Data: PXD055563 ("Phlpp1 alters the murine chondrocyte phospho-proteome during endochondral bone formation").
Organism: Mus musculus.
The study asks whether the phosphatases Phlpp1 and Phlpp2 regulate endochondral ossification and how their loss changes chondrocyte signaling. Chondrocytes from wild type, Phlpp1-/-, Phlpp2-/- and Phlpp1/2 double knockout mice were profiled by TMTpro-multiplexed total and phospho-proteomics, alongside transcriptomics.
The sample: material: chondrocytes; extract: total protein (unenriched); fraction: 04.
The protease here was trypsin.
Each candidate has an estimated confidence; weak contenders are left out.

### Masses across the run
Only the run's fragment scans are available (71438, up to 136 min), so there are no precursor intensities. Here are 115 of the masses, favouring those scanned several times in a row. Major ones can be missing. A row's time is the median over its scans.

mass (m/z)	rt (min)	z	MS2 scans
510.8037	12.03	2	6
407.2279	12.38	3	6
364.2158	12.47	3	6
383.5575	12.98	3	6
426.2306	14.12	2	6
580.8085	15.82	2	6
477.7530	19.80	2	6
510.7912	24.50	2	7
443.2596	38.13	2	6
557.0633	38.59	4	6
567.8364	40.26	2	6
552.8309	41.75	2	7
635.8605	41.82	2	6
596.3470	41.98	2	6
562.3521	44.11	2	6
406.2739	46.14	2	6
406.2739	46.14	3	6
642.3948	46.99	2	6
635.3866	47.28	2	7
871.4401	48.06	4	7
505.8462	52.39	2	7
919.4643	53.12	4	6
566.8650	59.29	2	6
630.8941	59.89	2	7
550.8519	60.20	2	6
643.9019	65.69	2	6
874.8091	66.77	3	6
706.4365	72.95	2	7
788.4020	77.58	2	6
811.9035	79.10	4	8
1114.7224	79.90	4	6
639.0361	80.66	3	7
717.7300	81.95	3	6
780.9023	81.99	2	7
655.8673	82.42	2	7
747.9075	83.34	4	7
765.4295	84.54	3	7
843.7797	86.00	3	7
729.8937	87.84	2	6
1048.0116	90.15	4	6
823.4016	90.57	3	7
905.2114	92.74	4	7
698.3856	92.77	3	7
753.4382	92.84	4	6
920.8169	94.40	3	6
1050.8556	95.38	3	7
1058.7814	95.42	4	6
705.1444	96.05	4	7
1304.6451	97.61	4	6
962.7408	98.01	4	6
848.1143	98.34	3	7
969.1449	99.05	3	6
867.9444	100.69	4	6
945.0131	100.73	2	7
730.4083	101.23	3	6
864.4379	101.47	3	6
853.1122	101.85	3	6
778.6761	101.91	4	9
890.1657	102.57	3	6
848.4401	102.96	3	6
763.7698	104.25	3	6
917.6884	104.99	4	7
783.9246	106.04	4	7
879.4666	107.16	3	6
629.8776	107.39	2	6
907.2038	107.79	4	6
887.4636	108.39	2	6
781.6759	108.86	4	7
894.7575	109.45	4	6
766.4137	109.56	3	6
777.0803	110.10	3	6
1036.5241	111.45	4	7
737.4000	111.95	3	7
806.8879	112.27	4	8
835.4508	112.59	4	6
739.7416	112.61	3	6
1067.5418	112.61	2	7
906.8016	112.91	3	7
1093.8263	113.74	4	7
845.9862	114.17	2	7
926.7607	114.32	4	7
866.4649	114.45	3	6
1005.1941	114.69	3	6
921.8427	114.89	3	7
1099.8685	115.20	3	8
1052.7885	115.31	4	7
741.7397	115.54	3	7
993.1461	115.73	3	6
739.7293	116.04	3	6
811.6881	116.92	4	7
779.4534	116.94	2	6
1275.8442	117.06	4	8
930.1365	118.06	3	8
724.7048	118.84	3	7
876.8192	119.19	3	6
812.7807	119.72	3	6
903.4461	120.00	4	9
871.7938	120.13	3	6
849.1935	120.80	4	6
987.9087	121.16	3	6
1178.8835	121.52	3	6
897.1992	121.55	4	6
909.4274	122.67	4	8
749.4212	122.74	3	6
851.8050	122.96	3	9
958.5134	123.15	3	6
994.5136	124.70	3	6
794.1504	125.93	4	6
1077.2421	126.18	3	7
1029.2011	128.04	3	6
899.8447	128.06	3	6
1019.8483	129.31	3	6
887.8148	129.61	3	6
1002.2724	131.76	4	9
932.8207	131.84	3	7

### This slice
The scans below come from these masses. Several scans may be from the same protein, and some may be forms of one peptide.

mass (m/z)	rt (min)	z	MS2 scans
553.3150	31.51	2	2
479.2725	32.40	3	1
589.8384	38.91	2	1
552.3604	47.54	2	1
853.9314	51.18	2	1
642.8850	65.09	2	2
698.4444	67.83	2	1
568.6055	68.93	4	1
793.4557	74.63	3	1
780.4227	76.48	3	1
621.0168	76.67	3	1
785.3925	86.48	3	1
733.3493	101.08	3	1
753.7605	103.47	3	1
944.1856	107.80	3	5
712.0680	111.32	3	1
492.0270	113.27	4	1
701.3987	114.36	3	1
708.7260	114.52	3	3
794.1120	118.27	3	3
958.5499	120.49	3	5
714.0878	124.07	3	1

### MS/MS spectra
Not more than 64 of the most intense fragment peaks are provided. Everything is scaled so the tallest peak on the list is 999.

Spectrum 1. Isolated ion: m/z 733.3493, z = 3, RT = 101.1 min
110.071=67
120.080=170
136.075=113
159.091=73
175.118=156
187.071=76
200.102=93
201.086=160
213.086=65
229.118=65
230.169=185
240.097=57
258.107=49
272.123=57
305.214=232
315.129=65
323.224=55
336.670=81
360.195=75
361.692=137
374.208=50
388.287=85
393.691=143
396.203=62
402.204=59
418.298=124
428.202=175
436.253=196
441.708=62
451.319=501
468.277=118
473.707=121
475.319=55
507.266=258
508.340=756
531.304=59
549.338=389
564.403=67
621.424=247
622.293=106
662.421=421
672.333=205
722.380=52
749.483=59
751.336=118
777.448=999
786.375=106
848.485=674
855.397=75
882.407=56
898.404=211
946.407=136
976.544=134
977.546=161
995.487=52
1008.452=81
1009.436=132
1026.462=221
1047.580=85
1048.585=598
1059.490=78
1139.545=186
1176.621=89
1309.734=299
Interpretation: [TMTpro]-YGM[Oxidation]NC[Carbamidomethyl]LIQFEDFANR (confident)
Peak assignments: 120.080 is immonium F | 136.075 is immonium Y | 175.118 is y1 | 305.214 is cleaved tag | 360.195 is y3 | 468.277 is b1 | 507.266 is y4 | 622.293 is y5 | 672.333 is b3 | 722.380 is b4-CH4SO | 751.336 is y6 | 786.375 is b4 | 882.407 is b5-CH4SO | 898.404 is y7 | 946.407 is b5 | 995.487 is b6-CH4SO | 1008.452 is y8-H2O | 1009.436 is y8-NH3 | 1026.462 is y8 | 1059.490 is b6 | 1139.545 is y9
Likely co-fragmented peptide: [TMTpro]-MLIDAQAEAAEQLGK[TMTpro], charge 3, m/z 732.74; its peaks: 451.319 is y1 | 508.340 is y2 | 549.338 is b2 | 621.424 is y3 | 662.421 is b3 | 749.483 is y4 | 777.448 is b4 | 848.485 is b5 | 976.544 is b6 | 1047.580 is b7 | 1176.621 is b8

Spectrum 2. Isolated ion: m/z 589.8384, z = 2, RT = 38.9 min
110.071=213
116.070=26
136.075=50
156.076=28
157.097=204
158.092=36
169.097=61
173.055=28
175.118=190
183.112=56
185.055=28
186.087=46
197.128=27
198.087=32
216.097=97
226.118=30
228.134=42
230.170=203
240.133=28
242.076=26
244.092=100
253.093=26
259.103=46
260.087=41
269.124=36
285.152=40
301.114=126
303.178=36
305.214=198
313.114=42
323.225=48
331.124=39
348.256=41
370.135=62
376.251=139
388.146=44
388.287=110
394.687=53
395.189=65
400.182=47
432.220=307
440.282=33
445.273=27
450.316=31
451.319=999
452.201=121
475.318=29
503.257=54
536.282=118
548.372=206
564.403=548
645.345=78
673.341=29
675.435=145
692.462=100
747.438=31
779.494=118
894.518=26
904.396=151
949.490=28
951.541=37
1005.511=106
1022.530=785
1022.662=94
Interpretation: VGAGDSQLK[TMTpro] (confident)
Peak assignments: 157.097 is b2 | 186.087 is GAG internal | 228.134 is b3 | 242.076 is GDS-H2O internal | 244.092 is AGD internal | 260.087 is GDS internal | 285.152 is b4 | 301.114 is GAGD internal | 305.214 is cleaved tag | 313.114 is DSQ-H2O internal | 331.124 is DSQ internal | 388.146 is GDSQ internal | 400.182 is b5 | 451.319 is y1 | 564.403 is y2 | 675.435 is y3-NH3 | 692.462 is y3 | 779.494 is y4 | 894.518 is y5 | 951.541 is y6

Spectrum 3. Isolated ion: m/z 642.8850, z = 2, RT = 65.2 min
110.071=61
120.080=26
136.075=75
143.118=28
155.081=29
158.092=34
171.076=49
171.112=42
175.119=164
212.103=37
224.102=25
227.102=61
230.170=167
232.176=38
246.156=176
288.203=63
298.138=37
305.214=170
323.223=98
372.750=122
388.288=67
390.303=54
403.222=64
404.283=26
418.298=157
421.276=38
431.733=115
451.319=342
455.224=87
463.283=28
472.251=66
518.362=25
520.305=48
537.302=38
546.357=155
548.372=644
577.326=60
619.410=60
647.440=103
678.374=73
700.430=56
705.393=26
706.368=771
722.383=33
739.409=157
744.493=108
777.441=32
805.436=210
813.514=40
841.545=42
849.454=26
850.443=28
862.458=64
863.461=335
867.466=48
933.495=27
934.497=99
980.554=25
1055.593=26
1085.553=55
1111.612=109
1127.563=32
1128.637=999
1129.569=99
Interpretation: [TMTpro]-LQPGLPEAR (confident)
Peak assignments: 158.092 is y1-NH3 | 175.119 is y1 | 246.156 is y2 | 305.214 is cleaved tag | 390.303 is a1 | 418.298 is b1 | 455.224 is y4-NH3 | 472.251 is y4 | 518.362 is a2 | 546.357 is b2 | 700.430 is b4 | 722.383 is y7-NH3 | 739.409 is y7 | 813.514 is b5 | 849.454 is y8-H2O | 850.443 is y8-NH3 | 867.466 is y8

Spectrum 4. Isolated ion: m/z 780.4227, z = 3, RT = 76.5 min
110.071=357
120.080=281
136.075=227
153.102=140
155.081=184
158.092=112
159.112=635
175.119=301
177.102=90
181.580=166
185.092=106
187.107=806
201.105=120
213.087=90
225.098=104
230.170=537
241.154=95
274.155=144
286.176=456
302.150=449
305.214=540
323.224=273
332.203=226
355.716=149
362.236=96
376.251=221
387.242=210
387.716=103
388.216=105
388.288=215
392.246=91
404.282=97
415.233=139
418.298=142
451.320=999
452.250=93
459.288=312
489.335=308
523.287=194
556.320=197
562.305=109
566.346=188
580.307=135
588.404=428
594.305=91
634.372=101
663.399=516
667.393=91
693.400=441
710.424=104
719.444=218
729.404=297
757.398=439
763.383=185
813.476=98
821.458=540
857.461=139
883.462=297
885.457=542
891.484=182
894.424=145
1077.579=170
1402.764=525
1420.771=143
Interpretation: SVVLMSHLGRPDGVPMPDK[TMTpro] (leaning)
Peak assignments: 110.071 is immonium H | 159.112 is a2 | 187.107 is b2 | 286.176 is b3 | 305.214 is cleaved tag | 332.203 is y3(2+) | 451.320 is y1 | 566.346 is y2 | 663.399 is y3 | 891.484 is y5

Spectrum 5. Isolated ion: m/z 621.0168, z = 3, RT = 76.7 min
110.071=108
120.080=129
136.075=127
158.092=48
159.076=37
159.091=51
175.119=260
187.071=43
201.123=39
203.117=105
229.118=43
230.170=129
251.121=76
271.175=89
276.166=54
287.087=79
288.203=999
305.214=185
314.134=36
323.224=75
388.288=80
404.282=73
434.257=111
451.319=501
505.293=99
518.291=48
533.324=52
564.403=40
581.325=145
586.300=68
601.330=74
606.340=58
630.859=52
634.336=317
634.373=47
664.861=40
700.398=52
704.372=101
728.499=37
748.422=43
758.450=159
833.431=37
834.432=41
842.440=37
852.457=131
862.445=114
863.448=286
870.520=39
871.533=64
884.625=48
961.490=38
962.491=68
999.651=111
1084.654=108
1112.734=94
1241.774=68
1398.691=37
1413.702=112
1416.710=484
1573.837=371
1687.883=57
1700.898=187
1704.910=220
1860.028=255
Interpretation: [TMTpro]-VETLREEVPTDLR (confident)
Peak assignments: 158.092 is y1-NH3 | 175.119 is y1 | 271.175 is y2-NH3 | 288.203 is y2 | 305.214 is cleaved tag | 314.134 is PTD internal | 404.282 is b1 | 533.324 is b2 | 581.325 is b7(2+) | 601.330 is y5 | 630.859 is b8(2+) | 634.373 is b3 | 664.861 is y11(2+) | 700.398 is y6 | 1573.837 is b11

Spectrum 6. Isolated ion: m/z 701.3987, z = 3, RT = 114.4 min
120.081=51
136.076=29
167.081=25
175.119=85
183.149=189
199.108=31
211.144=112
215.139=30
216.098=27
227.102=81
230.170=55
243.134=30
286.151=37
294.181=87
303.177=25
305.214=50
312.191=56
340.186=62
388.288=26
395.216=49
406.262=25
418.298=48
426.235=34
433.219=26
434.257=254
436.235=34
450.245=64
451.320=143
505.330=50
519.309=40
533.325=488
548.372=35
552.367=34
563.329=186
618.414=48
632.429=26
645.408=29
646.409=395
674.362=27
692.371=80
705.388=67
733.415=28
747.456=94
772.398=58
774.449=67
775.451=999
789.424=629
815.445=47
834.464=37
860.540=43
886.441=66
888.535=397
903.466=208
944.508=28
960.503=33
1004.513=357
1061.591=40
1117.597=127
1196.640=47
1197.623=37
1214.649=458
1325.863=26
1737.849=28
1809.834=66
Interpretation: [TMTpro]-EVIELPLTNPELFQR (confident)
Peak assignments: 120.081 is immonium F | 175.119 is y1 | 183.149 is LP-CO internal | 199.108 is PE-CO internal | 211.144 is LP internal | 215.139 is LT internal | 216.098 is TN internal | 227.102 is PE internal | 243.134 is IE internal | 286.151 is y2-NH3 | 294.181 is PLT-H2O internal | 303.177 is y2 | 305.214 is cleaved tag | 312.191 is PLT internal | 340.186 is ELP internal | 395.216 is y6(2+) | 406.262 is a1 | 426.235 is PLTN internal | 433.219 is y3-NH3 | 434.257 is b1 | 450.245 is y3 | 505.330 is a2 | 533.325 is b2 | 563.329 is y4 | 618.414 is a3 | 646.409 is b3 | 674.362 is y5-H2O | 692.371 is y5 | 747.456 is a4 | 772.398 is y6-NH3 | 775.451 is b4 | 789.424 is y6 | 860.540 is a5 | 886.441 is y7-NH3 | 888.535 is b5 | 903.466 is y7 | 1004.513 is y8 | 1117.597 is y9 | 1196.640 is y10-H2O | 1197.623 is y10-NH3 | 1214.649 is y10

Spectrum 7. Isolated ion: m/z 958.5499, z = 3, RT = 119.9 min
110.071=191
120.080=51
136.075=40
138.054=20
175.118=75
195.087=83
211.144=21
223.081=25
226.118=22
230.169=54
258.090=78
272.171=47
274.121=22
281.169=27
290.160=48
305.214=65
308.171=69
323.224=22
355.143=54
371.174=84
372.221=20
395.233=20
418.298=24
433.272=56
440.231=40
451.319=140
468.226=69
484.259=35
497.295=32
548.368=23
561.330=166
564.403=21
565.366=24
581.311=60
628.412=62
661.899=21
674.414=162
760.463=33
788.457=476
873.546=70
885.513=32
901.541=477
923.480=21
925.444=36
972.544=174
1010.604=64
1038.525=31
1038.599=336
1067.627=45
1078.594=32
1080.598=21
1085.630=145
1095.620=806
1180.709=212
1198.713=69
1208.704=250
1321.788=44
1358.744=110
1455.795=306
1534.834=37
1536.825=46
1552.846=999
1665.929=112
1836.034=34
Interpretation: [TMTpro]-QQLNIHGLLPPC[Carbamidomethyl]IISQELQVLR (confident)
Peak assignments: 110.071 is immonium H | 175.118 is y1 | 195.087 is HG internal | 211.144 is LP internal | 258.090 is PC[Carbamidomethyl] internal | 274.121 is C[Carbamidomethyl]I internal | 305.214 is cleaved tag | 308.171 is IHG internal | 355.143 is PPC[Carbamidomethyl] internal | 371.174 is PC[Carbamidomethyl]I internal | 433.272 is b1 | 468.226 is LPPC[Carbamidomethyl] internal | 484.259 is PC[Carbamidomethyl]II internal | 561.330 is b2 | 581.311 is PPC[Carbamidomethyl]II internal | 628.412 is y5 | 674.414 is b3 | 760.463 is a4 | 788.457 is b4 | 873.546 is a5 | 885.513 is y7 | 901.541 is b5 | 972.544 is y8 | 1010.604 is a6 | 1038.599 is b6 | 1067.627 is y9-H2O | 1078.594 is b7-NH3 | 1085.630 is y9 | 1095.620 is b7 | 1180.709 is y10-H2O | 1198.713 is y10 | 1208.704 is b8 | 1321.788 is b9 | 1358.744 is y11 | 1455.795 is y12 | 1534.834 is y13-H2O | 1552.846 is y13 | 1665.929 is y14 | 1836.034 is y16

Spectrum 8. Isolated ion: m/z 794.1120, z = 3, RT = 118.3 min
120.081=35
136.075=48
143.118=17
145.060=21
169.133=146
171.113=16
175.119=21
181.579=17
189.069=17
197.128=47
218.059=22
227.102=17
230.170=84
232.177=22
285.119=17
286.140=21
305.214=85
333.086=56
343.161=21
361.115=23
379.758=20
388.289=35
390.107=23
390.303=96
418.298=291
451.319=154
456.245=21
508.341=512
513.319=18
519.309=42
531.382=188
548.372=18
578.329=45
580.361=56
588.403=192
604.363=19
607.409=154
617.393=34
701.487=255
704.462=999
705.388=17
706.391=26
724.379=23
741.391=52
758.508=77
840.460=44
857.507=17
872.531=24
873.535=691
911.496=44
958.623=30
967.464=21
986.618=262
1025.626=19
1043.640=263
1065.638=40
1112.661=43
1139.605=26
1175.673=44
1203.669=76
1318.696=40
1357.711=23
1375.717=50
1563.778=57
Interpretation: [TMTpro]-ILGLGDLGC[Carbamidomethyl]N[Deamidated]GMGIPVGK[TMTpro] (confident)
Peak assignments: 143.118 is LG-CO internal | 169.133 is PV-CO internal | 171.113 is LG internal | 189.069 is GM internal | 197.128 is PV internal | 218.059 is GC[Carbamidomethyl] internal | 286.140 is LGD internal | 305.214 is cleaved tag | 333.086 is GC[Carbamidomethyl]N[Deamidated] internal | 343.161 is GLGD internal | 361.115 is N[Deamidated]GMG internal | 390.107 is GC[Carbamidomethyl]N[Deamidated]G internal | 390.303 is a1 | 418.298 is b1 | 451.319 is y1 | 508.341 is y2 | 531.382 is b2 | 588.403 is b3 | 607.409 is y3 | 701.487 is b4 | 704.462 is y4 | 758.508 is b5 | 873.535 is b6 | 958.623 is a7 | 986.618 is b7 | 1025.626 is b8-H2O | 1043.640 is b8 | 1175.673 is a9 | 1203.669 is b9 | 1318.696 is b10 | 1357.711 is b11-H2O | 1375.717 is b11 | 1563.778 is b13

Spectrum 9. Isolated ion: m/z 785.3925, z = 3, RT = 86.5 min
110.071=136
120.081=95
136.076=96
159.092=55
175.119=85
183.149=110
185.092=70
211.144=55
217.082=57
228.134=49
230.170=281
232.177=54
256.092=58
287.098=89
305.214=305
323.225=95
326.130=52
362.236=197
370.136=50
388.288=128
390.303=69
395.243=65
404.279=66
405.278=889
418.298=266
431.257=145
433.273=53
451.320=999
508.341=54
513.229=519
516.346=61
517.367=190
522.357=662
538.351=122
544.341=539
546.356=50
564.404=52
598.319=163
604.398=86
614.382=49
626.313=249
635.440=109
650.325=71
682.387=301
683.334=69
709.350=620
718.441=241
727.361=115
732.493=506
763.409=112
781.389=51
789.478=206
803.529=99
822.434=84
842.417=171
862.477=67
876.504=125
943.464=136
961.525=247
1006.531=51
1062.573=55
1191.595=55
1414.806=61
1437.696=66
Interpretation: [TMTpro]-GC[Trioxidation]ITIIGGGDTATC[Carbamidomethyl]C[Carbamidomethyl]AK[TMTpro] (fairly confident)
Peak assignments: 228.134 is IGG internal | 287.098 is GGGD internal | 305.214 is cleaved tag | 362.236 is b1 | 451.320 is y1 | 513.229 is b2 | 522.357 is y2 | 598.319 is a3 | 626.313 is b3 | 682.387 is y3 | 709.350 is b4-H2O | 727.361 is b4 | 822.434 is b5-H2O | 842.417 is y4 | 943.464 is y5

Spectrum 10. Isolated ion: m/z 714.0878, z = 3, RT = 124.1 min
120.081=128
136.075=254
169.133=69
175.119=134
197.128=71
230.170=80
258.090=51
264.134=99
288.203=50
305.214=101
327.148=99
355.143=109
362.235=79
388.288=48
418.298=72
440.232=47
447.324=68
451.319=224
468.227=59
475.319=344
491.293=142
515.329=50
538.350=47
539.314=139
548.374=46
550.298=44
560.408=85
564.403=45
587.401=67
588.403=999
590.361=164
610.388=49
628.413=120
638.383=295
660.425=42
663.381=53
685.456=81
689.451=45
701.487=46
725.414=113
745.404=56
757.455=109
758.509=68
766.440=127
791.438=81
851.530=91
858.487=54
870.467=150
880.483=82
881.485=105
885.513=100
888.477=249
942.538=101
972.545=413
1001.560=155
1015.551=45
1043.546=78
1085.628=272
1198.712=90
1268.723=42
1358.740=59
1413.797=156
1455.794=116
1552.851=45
Compared with scan 7, this peptide measures about 733.39 Da lighter. The peaks in common include that scan's y5, y7, y8, y9, y10, y11, y12 and y13. Moved by the same mass: scan 7's b7 to 362.235 (b1 here), b8 to 475.319 (b2 here), b9 to 588.403 (b3 here).
Interpretation: [TMTpro]-GLLPPC[Carbamidomethyl]IISQELQVLR (confident)
Peak assignments: 175.119 is y1 | 258.090 is PC[Carbamidomethyl] internal | 288.203 is y2 | 305.214 is cleaved tag | 355.143 is PPC[Carbamidomethyl] internal | 362.235 is b1 | 447.324 is a2 | 468.227 is LPPC[Carbamidomethyl] internal | 475.319 is b2 | 515.329 is y4 | 560.408 is a3 | 588.403 is b3 | 628.413 is y5 | 685.456 is b4 | 757.455 is y6 | 885.513 is y7 | 942.538 is b6 | 972.545 is y8 | 1085.628 is y9 | 1198.712 is y10 | 1358.740 is y11 | 1455.794 is y12 | 1552.851 is y13

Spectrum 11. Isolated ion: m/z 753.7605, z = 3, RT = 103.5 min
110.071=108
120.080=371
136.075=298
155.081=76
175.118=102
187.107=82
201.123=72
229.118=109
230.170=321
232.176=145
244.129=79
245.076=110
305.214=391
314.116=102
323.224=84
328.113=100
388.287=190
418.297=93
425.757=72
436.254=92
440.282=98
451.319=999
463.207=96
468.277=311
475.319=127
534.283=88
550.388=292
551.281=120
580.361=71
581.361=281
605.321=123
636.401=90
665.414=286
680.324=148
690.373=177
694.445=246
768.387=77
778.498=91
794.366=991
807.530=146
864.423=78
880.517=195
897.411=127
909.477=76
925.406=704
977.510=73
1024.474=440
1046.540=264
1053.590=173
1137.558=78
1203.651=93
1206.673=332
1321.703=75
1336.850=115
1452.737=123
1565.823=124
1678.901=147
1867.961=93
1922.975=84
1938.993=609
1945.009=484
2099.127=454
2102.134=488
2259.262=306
Interpretation: [TMTpro]-YLLLMDLQDRNEK[TMTpro] (confident)
Peak assignments: 136.075 is immonium Y | 305.214 is cleaved tag | 425.757 is y4(2+) | 440.282 is a1 | 451.319 is y1 | 468.277 is b1 | 580.361 is y2 | 581.361 is b2 | 694.445 is b3 | 807.530 is b4 | 1053.590 is b6 | 1206.673 is y7 | 1321.703 is y8 | 1452.737 is y9 | 1565.823 is y10 | 1678.901 is y11 | 2259.262 is parent
Likely co-fragmented peptide: [TMTpro]-MDENMVIDETLDVK[TMTpro], charge 3, m/z 754.06; its peaks: 550.388 is y2 | 551.281 is b2 | 665.414 is y3 | 680.324 is b3 | 778.498 is y4 | 794.366 is b4 | 925.406 is b5 | 1024.474 is b6 | 1137.558 is b7

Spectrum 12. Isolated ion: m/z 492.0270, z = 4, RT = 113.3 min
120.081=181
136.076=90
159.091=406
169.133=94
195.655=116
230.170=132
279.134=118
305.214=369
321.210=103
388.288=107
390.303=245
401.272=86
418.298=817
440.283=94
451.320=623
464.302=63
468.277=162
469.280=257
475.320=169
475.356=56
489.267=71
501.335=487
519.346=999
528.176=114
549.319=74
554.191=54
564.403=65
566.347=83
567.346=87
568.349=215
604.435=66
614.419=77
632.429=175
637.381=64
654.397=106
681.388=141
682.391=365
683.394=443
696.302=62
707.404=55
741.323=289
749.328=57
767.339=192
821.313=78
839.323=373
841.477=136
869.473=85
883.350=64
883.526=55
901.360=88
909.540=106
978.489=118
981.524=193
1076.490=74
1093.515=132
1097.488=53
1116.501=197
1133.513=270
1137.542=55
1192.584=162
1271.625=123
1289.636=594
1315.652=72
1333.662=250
Interpretation: [TMTpro]-ITLPVDFVTADK[TMTpro], carrying a calcium ion in place of two protons (+37.947 Da) at an undetermined site (fairly confident)
Peak assignments: 120.081 is immonium F | 305.214 is cleaved tag | 390.303 is a1 | 418.298 is b1 | 451.320 is y1 | 501.335 is b2-H2O | 519.346 is b2 | 549.319 is y2-NH3 | 566.347 is y2 | 604.435 is a3 | 614.419 is b3-H2O | 632.429 is b3 | 637.381 is y3 | 981.524 is b6 | 1137.542 is y7 | 1315.652 is y9-H2O | 1333.662 is y9

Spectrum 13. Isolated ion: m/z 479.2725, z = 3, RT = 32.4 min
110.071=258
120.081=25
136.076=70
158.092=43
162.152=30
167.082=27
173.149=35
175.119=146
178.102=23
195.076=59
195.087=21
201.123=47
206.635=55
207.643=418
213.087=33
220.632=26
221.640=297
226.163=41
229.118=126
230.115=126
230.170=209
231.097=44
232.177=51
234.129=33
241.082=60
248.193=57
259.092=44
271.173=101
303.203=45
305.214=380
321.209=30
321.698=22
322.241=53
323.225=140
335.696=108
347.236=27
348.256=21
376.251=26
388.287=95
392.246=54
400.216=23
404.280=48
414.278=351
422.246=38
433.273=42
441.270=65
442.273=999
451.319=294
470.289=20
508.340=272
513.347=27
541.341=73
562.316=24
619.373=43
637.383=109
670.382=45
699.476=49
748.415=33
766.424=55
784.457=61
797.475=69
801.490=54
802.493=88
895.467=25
Interpretation: [TMTpro]-HVEEEGK[TMTpro] (confident)
Peak assignments: 110.071 is immonium H | 201.123 is VE-CO internal | 221.640 is b1(2+) | 226.163 is y1(2+) | 229.118 is VE internal | 231.097 is EE-CO internal | 241.082 is EE-H2O internal | 259.092 is EE internal | 271.173 is b2(2+) | 305.214 is cleaved tag | 335.696 is b3(2+) | 400.216 is b4(2+) | 414.278 is a1 | 442.273 is b1 | 451.319 is y1 | 508.340 is y2 | 513.347 is a2 | 541.341 is b2 | 619.373 is y3-H2O | 637.383 is y3 | 670.382 is b3 | 748.415 is y4-H2O | 766.424 is y4 | 895.467 is y5

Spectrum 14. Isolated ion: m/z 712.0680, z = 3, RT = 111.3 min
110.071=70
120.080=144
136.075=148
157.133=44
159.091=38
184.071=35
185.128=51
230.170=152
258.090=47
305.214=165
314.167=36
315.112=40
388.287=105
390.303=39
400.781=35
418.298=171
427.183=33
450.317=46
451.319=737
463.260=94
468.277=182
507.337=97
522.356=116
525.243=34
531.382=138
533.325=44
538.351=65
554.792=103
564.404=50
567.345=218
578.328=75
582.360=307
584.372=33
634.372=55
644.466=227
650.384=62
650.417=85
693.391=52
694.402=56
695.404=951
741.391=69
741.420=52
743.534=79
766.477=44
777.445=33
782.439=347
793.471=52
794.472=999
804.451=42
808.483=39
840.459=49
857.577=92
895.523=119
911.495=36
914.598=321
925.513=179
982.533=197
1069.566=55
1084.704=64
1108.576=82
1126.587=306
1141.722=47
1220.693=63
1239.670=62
Interpretation: [TMTpro]-YVQVMGSGLLAEMK[TMTpro] (confident)
Peak assignments: 136.075 is immonium Y | 157.133 is LA-CO internal | 185.128 is LA internal | 305.214 is cleaved tag | 451.319 is y1 | 468.277 is b1 | 567.345 is b2 | 582.360 is y2 | 693.391 is y3-H2O | 695.404 is b3 | 766.477 is a4 | 777.445 is b4-NH3 | 782.439 is y4 | 794.472 is b4 | 895.523 is y5 | 925.513 is b5 | 982.533 is b6 | 1069.566 is b7 | 1108.576 is b8-H2O | 1126.587 is b8 | 1239.670 is b9

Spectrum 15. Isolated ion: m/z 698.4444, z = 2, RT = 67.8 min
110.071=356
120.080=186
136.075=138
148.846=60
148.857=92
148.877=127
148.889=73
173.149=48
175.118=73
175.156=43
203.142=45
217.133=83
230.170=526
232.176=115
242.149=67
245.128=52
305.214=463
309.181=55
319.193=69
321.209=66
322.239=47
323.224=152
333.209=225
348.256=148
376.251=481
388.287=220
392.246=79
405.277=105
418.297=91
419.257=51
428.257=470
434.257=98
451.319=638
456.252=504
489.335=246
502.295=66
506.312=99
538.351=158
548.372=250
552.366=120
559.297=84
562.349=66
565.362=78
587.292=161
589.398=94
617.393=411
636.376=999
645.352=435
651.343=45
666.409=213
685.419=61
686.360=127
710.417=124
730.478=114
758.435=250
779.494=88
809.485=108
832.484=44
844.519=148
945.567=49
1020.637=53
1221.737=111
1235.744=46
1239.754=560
Interpretation: [TMTpro]-ALQINTK[TMTpro] (confident)
Peak assignments: 305.214 is cleaved tag | 348.256 is a1 | 376.251 is b1 | 451.319 is y1 | 489.335 is b2 | 552.366 is y2 | 589.398 is a3 | 617.393 is b3 | 666.409 is y3 | 730.478 is b4 | 779.494 is y4 | 844.519 is b5 | 945.567 is b6 | 1020.637 is y6

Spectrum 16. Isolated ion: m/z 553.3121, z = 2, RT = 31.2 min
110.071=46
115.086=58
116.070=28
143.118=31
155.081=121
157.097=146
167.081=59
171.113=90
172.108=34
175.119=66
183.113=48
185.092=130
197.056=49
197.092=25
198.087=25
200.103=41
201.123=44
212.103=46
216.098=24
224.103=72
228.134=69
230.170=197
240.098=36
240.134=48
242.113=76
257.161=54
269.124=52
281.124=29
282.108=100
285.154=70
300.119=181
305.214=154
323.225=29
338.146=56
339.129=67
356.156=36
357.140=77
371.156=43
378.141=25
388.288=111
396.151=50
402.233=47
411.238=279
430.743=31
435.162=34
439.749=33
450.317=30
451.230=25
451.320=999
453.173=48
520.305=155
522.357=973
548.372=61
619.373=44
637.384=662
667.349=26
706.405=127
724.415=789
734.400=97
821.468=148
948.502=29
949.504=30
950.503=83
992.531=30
Interpretation: LGGGPSDAK[TMTpro] (confident)
Peak assignments: 143.118 is a2 | 155.081 is GP internal | 157.097 is PS-CO internal | 167.081 is PS-H2O internal | 171.113 is b2 | 185.092 is PS internal | 212.103 is GGP internal | 224.103 is GPS-H2O internal | 228.134 is b3 | 242.113 is GPS internal | 257.161 is a4 | 269.124 is GGGP internal | 282.108 is PSD-H2O internal | 285.154 is b4 | 300.119 is PSD internal | 305.214 is cleaved tag | 357.140 is GPSD internal | 371.156 is PSDA internal | 402.233 is y5-H2O(2+) | 411.238 is y5(2+) | 430.743 is y6-H2O(2+) | 439.749 is y6(2+) | 451.230 is b6-H2O | 451.320 is y1 | 522.357 is y2 | 619.373 is y3-H2O | 637.384 is y3 | 706.405 is y4-H2O | 724.415 is y4 | 821.468 is y5 | 992.531 is y8

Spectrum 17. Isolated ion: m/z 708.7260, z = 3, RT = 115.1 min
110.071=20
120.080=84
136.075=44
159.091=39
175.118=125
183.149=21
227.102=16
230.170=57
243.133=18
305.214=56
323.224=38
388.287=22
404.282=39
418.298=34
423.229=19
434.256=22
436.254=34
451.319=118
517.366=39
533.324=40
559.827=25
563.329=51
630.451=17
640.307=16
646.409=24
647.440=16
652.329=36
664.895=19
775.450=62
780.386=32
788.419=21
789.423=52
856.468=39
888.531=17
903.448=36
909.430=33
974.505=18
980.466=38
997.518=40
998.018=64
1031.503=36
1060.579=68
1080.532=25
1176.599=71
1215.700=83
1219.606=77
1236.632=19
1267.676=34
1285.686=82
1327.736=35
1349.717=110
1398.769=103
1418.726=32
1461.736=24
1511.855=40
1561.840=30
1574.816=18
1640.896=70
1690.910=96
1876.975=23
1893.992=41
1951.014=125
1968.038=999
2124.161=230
Compared with scan 6, this peptide measures about 21.98 Da heavier. Shared peaks include that scan's b1, b2, b3, b4, b5, y1 and y4. Shifted by that mass: that scan's y10 to 1236.632.
Interpretation: [TMTpro]-EVIELPLTNPELFQR + a sodium ion in place of a proton (+21.982 Da) (site open) (fairly confident)
Peak assignments: 120.080 is immonium F | 175.118 is y1 | 305.214 is cleaved tag | 434.256 is b1 | 533.324 is b2 | 563.329 is y4 | 646.409 is b3 | 775.450 is b4 | 888.531 is b5 | 1219.606 is y10-NH3 | 1236.632 is y10 | 1349.717 is y11 | 1461.736 is y12-NH3 | 1561.840 is b11 | 1574.816 is y13-NH3 | 1690.910 is y14 | 2124.161 is parent

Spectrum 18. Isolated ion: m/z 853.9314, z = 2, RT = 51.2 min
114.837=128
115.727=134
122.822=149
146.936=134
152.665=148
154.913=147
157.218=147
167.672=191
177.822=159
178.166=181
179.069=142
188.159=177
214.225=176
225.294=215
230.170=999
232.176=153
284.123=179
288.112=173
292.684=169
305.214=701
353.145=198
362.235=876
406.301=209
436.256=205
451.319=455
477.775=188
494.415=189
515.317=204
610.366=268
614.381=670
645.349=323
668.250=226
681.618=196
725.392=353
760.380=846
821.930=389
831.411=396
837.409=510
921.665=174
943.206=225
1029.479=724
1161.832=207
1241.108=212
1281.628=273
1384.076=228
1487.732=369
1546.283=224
Interpretation: [TMTpro]-GPGEDAM[Oxidation]DYK[TMTpro] (confident)
Peak assignments: 284.123 is PGE internal | 305.214 is cleaved tag | 362.235 is b1 | 451.319 is y1 | 614.381 is y2 | 645.349 is b4 | 760.380 is b5 | 821.930 is parent-CH4SO(2+) | 831.411 is b6 | 1029.479 is b8-CH4SO | 1281.628 is y9-CH4SO

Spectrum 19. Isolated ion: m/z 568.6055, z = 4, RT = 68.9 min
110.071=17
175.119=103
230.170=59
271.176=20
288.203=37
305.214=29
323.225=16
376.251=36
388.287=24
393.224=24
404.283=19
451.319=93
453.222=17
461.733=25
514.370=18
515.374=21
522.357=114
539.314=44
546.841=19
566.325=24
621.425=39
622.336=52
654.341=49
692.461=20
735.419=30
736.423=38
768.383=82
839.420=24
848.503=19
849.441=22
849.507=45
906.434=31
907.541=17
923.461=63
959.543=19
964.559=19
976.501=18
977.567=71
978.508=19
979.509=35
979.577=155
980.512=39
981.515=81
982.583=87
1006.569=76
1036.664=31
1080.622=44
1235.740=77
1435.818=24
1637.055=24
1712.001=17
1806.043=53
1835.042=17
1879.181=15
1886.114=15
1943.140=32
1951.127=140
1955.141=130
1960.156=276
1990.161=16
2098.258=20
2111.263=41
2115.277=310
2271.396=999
Interpretation: not identified

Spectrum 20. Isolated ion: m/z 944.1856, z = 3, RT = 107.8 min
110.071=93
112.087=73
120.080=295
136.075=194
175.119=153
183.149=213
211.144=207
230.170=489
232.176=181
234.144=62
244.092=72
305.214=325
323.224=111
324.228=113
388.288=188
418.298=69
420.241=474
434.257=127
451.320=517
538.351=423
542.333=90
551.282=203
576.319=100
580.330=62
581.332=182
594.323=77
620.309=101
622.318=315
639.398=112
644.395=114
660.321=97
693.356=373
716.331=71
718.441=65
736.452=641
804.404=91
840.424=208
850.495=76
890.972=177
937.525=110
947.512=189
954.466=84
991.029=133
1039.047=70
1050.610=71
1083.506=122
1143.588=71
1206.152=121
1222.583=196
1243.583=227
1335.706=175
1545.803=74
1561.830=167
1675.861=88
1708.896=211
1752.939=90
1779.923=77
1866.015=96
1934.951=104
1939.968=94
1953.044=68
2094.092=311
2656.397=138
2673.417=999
Interpretation: [TMTpro]-DMAAFNERPIIFALSNPTSK[TMTpro] (confident)
Peak assignments: 112.087 is immonium R-NH3 | 120.080 is immonium F | 183.149 is PI-CO internal | 211.144 is PI internal | 244.092 is NE internal | 305.214 is cleaved tag | 324.228 is PII internal | 420.241 is b1 | 451.320 is y1 | 538.351 is y2 | 542.333 is PIIFA internal | 551.282 is b2 | 594.323 is a3 | 620.309 is b8(2+) | 622.318 is b3 | 639.398 is y3 | 660.321 is b9-NH3(2+) | 693.356 is b4 | 718.441 is y4-H2O | 736.452 is y4 | 840.424 is b5 | 850.495 is y5 | 890.972 is b13(2+) | 937.525 is y6 | 947.512 is b14(2+) | 954.466 is b6 | 991.029 is b15(2+) | 1039.047 is b16-H2O(2+) | 1050.610 is y7 | 1083.506 is b7 | 1206.152 is y19(2+) | 1222.583 is b8-NH3 | 1545.803 is b11-NH3

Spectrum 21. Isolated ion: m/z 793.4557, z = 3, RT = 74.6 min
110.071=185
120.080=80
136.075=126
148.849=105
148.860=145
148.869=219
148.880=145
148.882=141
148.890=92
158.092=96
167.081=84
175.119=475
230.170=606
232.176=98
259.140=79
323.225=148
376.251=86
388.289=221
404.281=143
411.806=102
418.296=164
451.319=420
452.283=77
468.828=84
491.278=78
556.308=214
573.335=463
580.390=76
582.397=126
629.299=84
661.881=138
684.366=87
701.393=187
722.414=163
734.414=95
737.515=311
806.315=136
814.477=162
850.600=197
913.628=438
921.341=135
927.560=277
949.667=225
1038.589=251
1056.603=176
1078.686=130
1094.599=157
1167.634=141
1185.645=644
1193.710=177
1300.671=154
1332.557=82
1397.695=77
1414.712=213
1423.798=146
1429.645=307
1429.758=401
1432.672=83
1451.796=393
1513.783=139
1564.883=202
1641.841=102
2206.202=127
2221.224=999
Interpretation: [TMTpro]-K[TMTpro]QVNDEELLQPSLTR (confident)
Peak assignments: 158.092 is y1-NH3 | 175.119 is y1 | 259.140 is y2-NH3 | 452.283 is LLQP internal | 556.308 is y5-NH3 | 573.335 is y5 | 661.881 is b6(2+) | 684.366 is y6-NH3 | 701.393 is y6 | 737.515 is b1 | 814.477 is y7 | 927.560 is y8 | 1038.589 is y9-H2O | 1056.603 is y9 | 1078.686 is b4 | 1167.634 is y10-H2O | 1185.645 is y10 | 1193.710 is b5 | 1300.671 is y11 | 1397.695 is y12-NH3 | 1414.712 is y12 | 1423.798 is a7 | 1451.796 is b7 | 1513.783 is y13 | 1564.883 is b8 | 1641.841 is y14

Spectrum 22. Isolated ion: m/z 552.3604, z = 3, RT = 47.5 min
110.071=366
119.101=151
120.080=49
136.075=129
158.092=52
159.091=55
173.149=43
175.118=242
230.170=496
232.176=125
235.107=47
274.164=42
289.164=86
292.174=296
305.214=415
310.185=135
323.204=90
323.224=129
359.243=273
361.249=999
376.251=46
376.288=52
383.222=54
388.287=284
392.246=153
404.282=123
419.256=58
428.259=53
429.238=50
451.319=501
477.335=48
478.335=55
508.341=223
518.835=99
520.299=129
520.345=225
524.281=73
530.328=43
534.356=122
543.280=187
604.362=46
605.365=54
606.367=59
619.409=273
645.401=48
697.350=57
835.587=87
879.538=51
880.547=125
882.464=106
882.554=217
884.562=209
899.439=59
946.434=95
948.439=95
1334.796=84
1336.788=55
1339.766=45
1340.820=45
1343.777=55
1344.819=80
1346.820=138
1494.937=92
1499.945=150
Interpretation: [TMTpro]-VK[TMTpro]AEPAK[TMTpro] (leaning)
Peak assignments: 305.214 is cleaved tag | 376.288 is a1 | 404.282 is b1 | 451.319 is y1 | 518.835 is b4(2+) | 619.409 is y3

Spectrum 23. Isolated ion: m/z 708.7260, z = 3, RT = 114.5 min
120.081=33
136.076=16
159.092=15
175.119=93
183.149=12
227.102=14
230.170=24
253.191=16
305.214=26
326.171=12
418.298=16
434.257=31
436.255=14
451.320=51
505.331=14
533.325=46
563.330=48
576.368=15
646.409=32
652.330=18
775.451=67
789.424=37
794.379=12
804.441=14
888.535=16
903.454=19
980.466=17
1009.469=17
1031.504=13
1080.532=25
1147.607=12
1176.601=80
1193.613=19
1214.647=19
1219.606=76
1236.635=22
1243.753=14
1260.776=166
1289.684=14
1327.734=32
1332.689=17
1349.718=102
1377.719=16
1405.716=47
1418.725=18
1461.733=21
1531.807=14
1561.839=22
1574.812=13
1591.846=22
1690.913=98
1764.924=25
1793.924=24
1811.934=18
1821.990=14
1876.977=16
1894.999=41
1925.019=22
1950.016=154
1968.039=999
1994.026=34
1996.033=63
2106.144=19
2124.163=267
Interpretation: none found

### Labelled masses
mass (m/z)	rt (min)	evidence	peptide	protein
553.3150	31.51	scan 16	LGGGPSDAK[TMTpro]	Akt2
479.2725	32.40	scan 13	[TMTpro]-HVEEEGK[TMTpro]	Pgk1 (or a close relative)
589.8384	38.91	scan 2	VGAGDSQLK[TMTpro]	Msh2
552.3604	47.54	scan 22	[TMTpro]-VK[TMTpro]AEPAK[TMTpro] (uncertain)	Pgk1, if the peptide is right
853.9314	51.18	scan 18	[TMTpro]-GPGEDAM[Oxidation]DYK[TMTpro]	Akt2
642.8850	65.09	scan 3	[TMTpro]-LQPGLPEAR	Carmil1
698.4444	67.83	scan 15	[TMTpro]-ALQINTK[TMTpro]	Carmil1
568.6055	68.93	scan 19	unlabelled	-
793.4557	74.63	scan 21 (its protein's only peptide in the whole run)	[TMTpro]-K[TMTpro]QVNDEELLQPSLTR	Stx17 (rests on one peptide)
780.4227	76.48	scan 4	SVVLMSHLGRPDGVPMPDK[TMTpro] (uncertain)	Pgk1, if the peptide is right
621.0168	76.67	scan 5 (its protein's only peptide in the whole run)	[TMTpro]-VETLREEVPTDLR	Bsdc1 (rests on one peptide)
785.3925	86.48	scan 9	[TMTpro]-GC[Trioxidation]ITIIGGGDTATC[Carbamidomethyl]C[Carbamidomethyl]AK[TMTpro]	Pgk1
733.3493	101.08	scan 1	[TMTpro]-YGM[Oxidation]NC[Carbamidomethyl]LIQFEDFANR	Me1
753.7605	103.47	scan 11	[TMTpro]-YLLLMDLQDRNEK[TMTpro]	Me1
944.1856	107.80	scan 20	[TMTpro]-DMAAFNERPIIFALSNPTSK[TMTpro]	Me1
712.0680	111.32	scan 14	[TMTpro]-YVQVMGSGLLAEMK[TMTpro]	Carmil1
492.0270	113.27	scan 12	[TMTpro]-ITLPVDFVTADK[TMTpro], carrying a calcium ion in place of two protons (+37.947 Da) at an undetermined site	Pgk1
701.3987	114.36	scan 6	[TMTpro]-EVIELPLTNPELFQR	Psmc6
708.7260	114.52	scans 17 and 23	[TMTpro]-EVIELPLTNPELFQR + a sodium ion in place of a proton (+21.982 Da) (site open)	Psmc6
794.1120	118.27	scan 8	[TMTpro]-ILGLGDLGC[Carbamidomethyl]N[Deamidated]GMGIPVGK[TMTpro]	Me1
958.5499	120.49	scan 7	[TMTpro]-QQLNIHGLLPPC[Carbamidomethyl]IISQELQVLR	Me1
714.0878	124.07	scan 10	[TMTpro]-GLLPPC[Carbamidomethyl]IISQELQVLR	Me1

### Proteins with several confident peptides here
- Scans 1, 7, 8, 10, 11 and 20: 6 peptides of NADP-dependent malic enzyme (Me1, P06801). These scans cover residues 36-57, 72-84, 156-173, 236-250 and 393-412 of its 572 residues.
- Scans 3, 14 and 15: 3 peptides of F-actin-uncapping protein LRRC16A (Carmil1, Q6EDY6). These scans cover residues 598-604, 1160-1173 and 1216-1224 of its 1374 residues.
- Scans 9, 12 and 13: 3 peptides of Phosphoglycerate kinase 1 (Pgk1, P09411). These scans cover residues 125-131, 280-291 and 366-382 of its 417 residues. 1 of the peptides could also come from a close relative. Scans 4 and 22 may belong here too.
- Scans 16 and 18: 2 peptides of RAC-beta serine/threonine-protein kinase (Akt2, Q60823). These scans cover residues 114-123 and 393-401 of its 481 residues.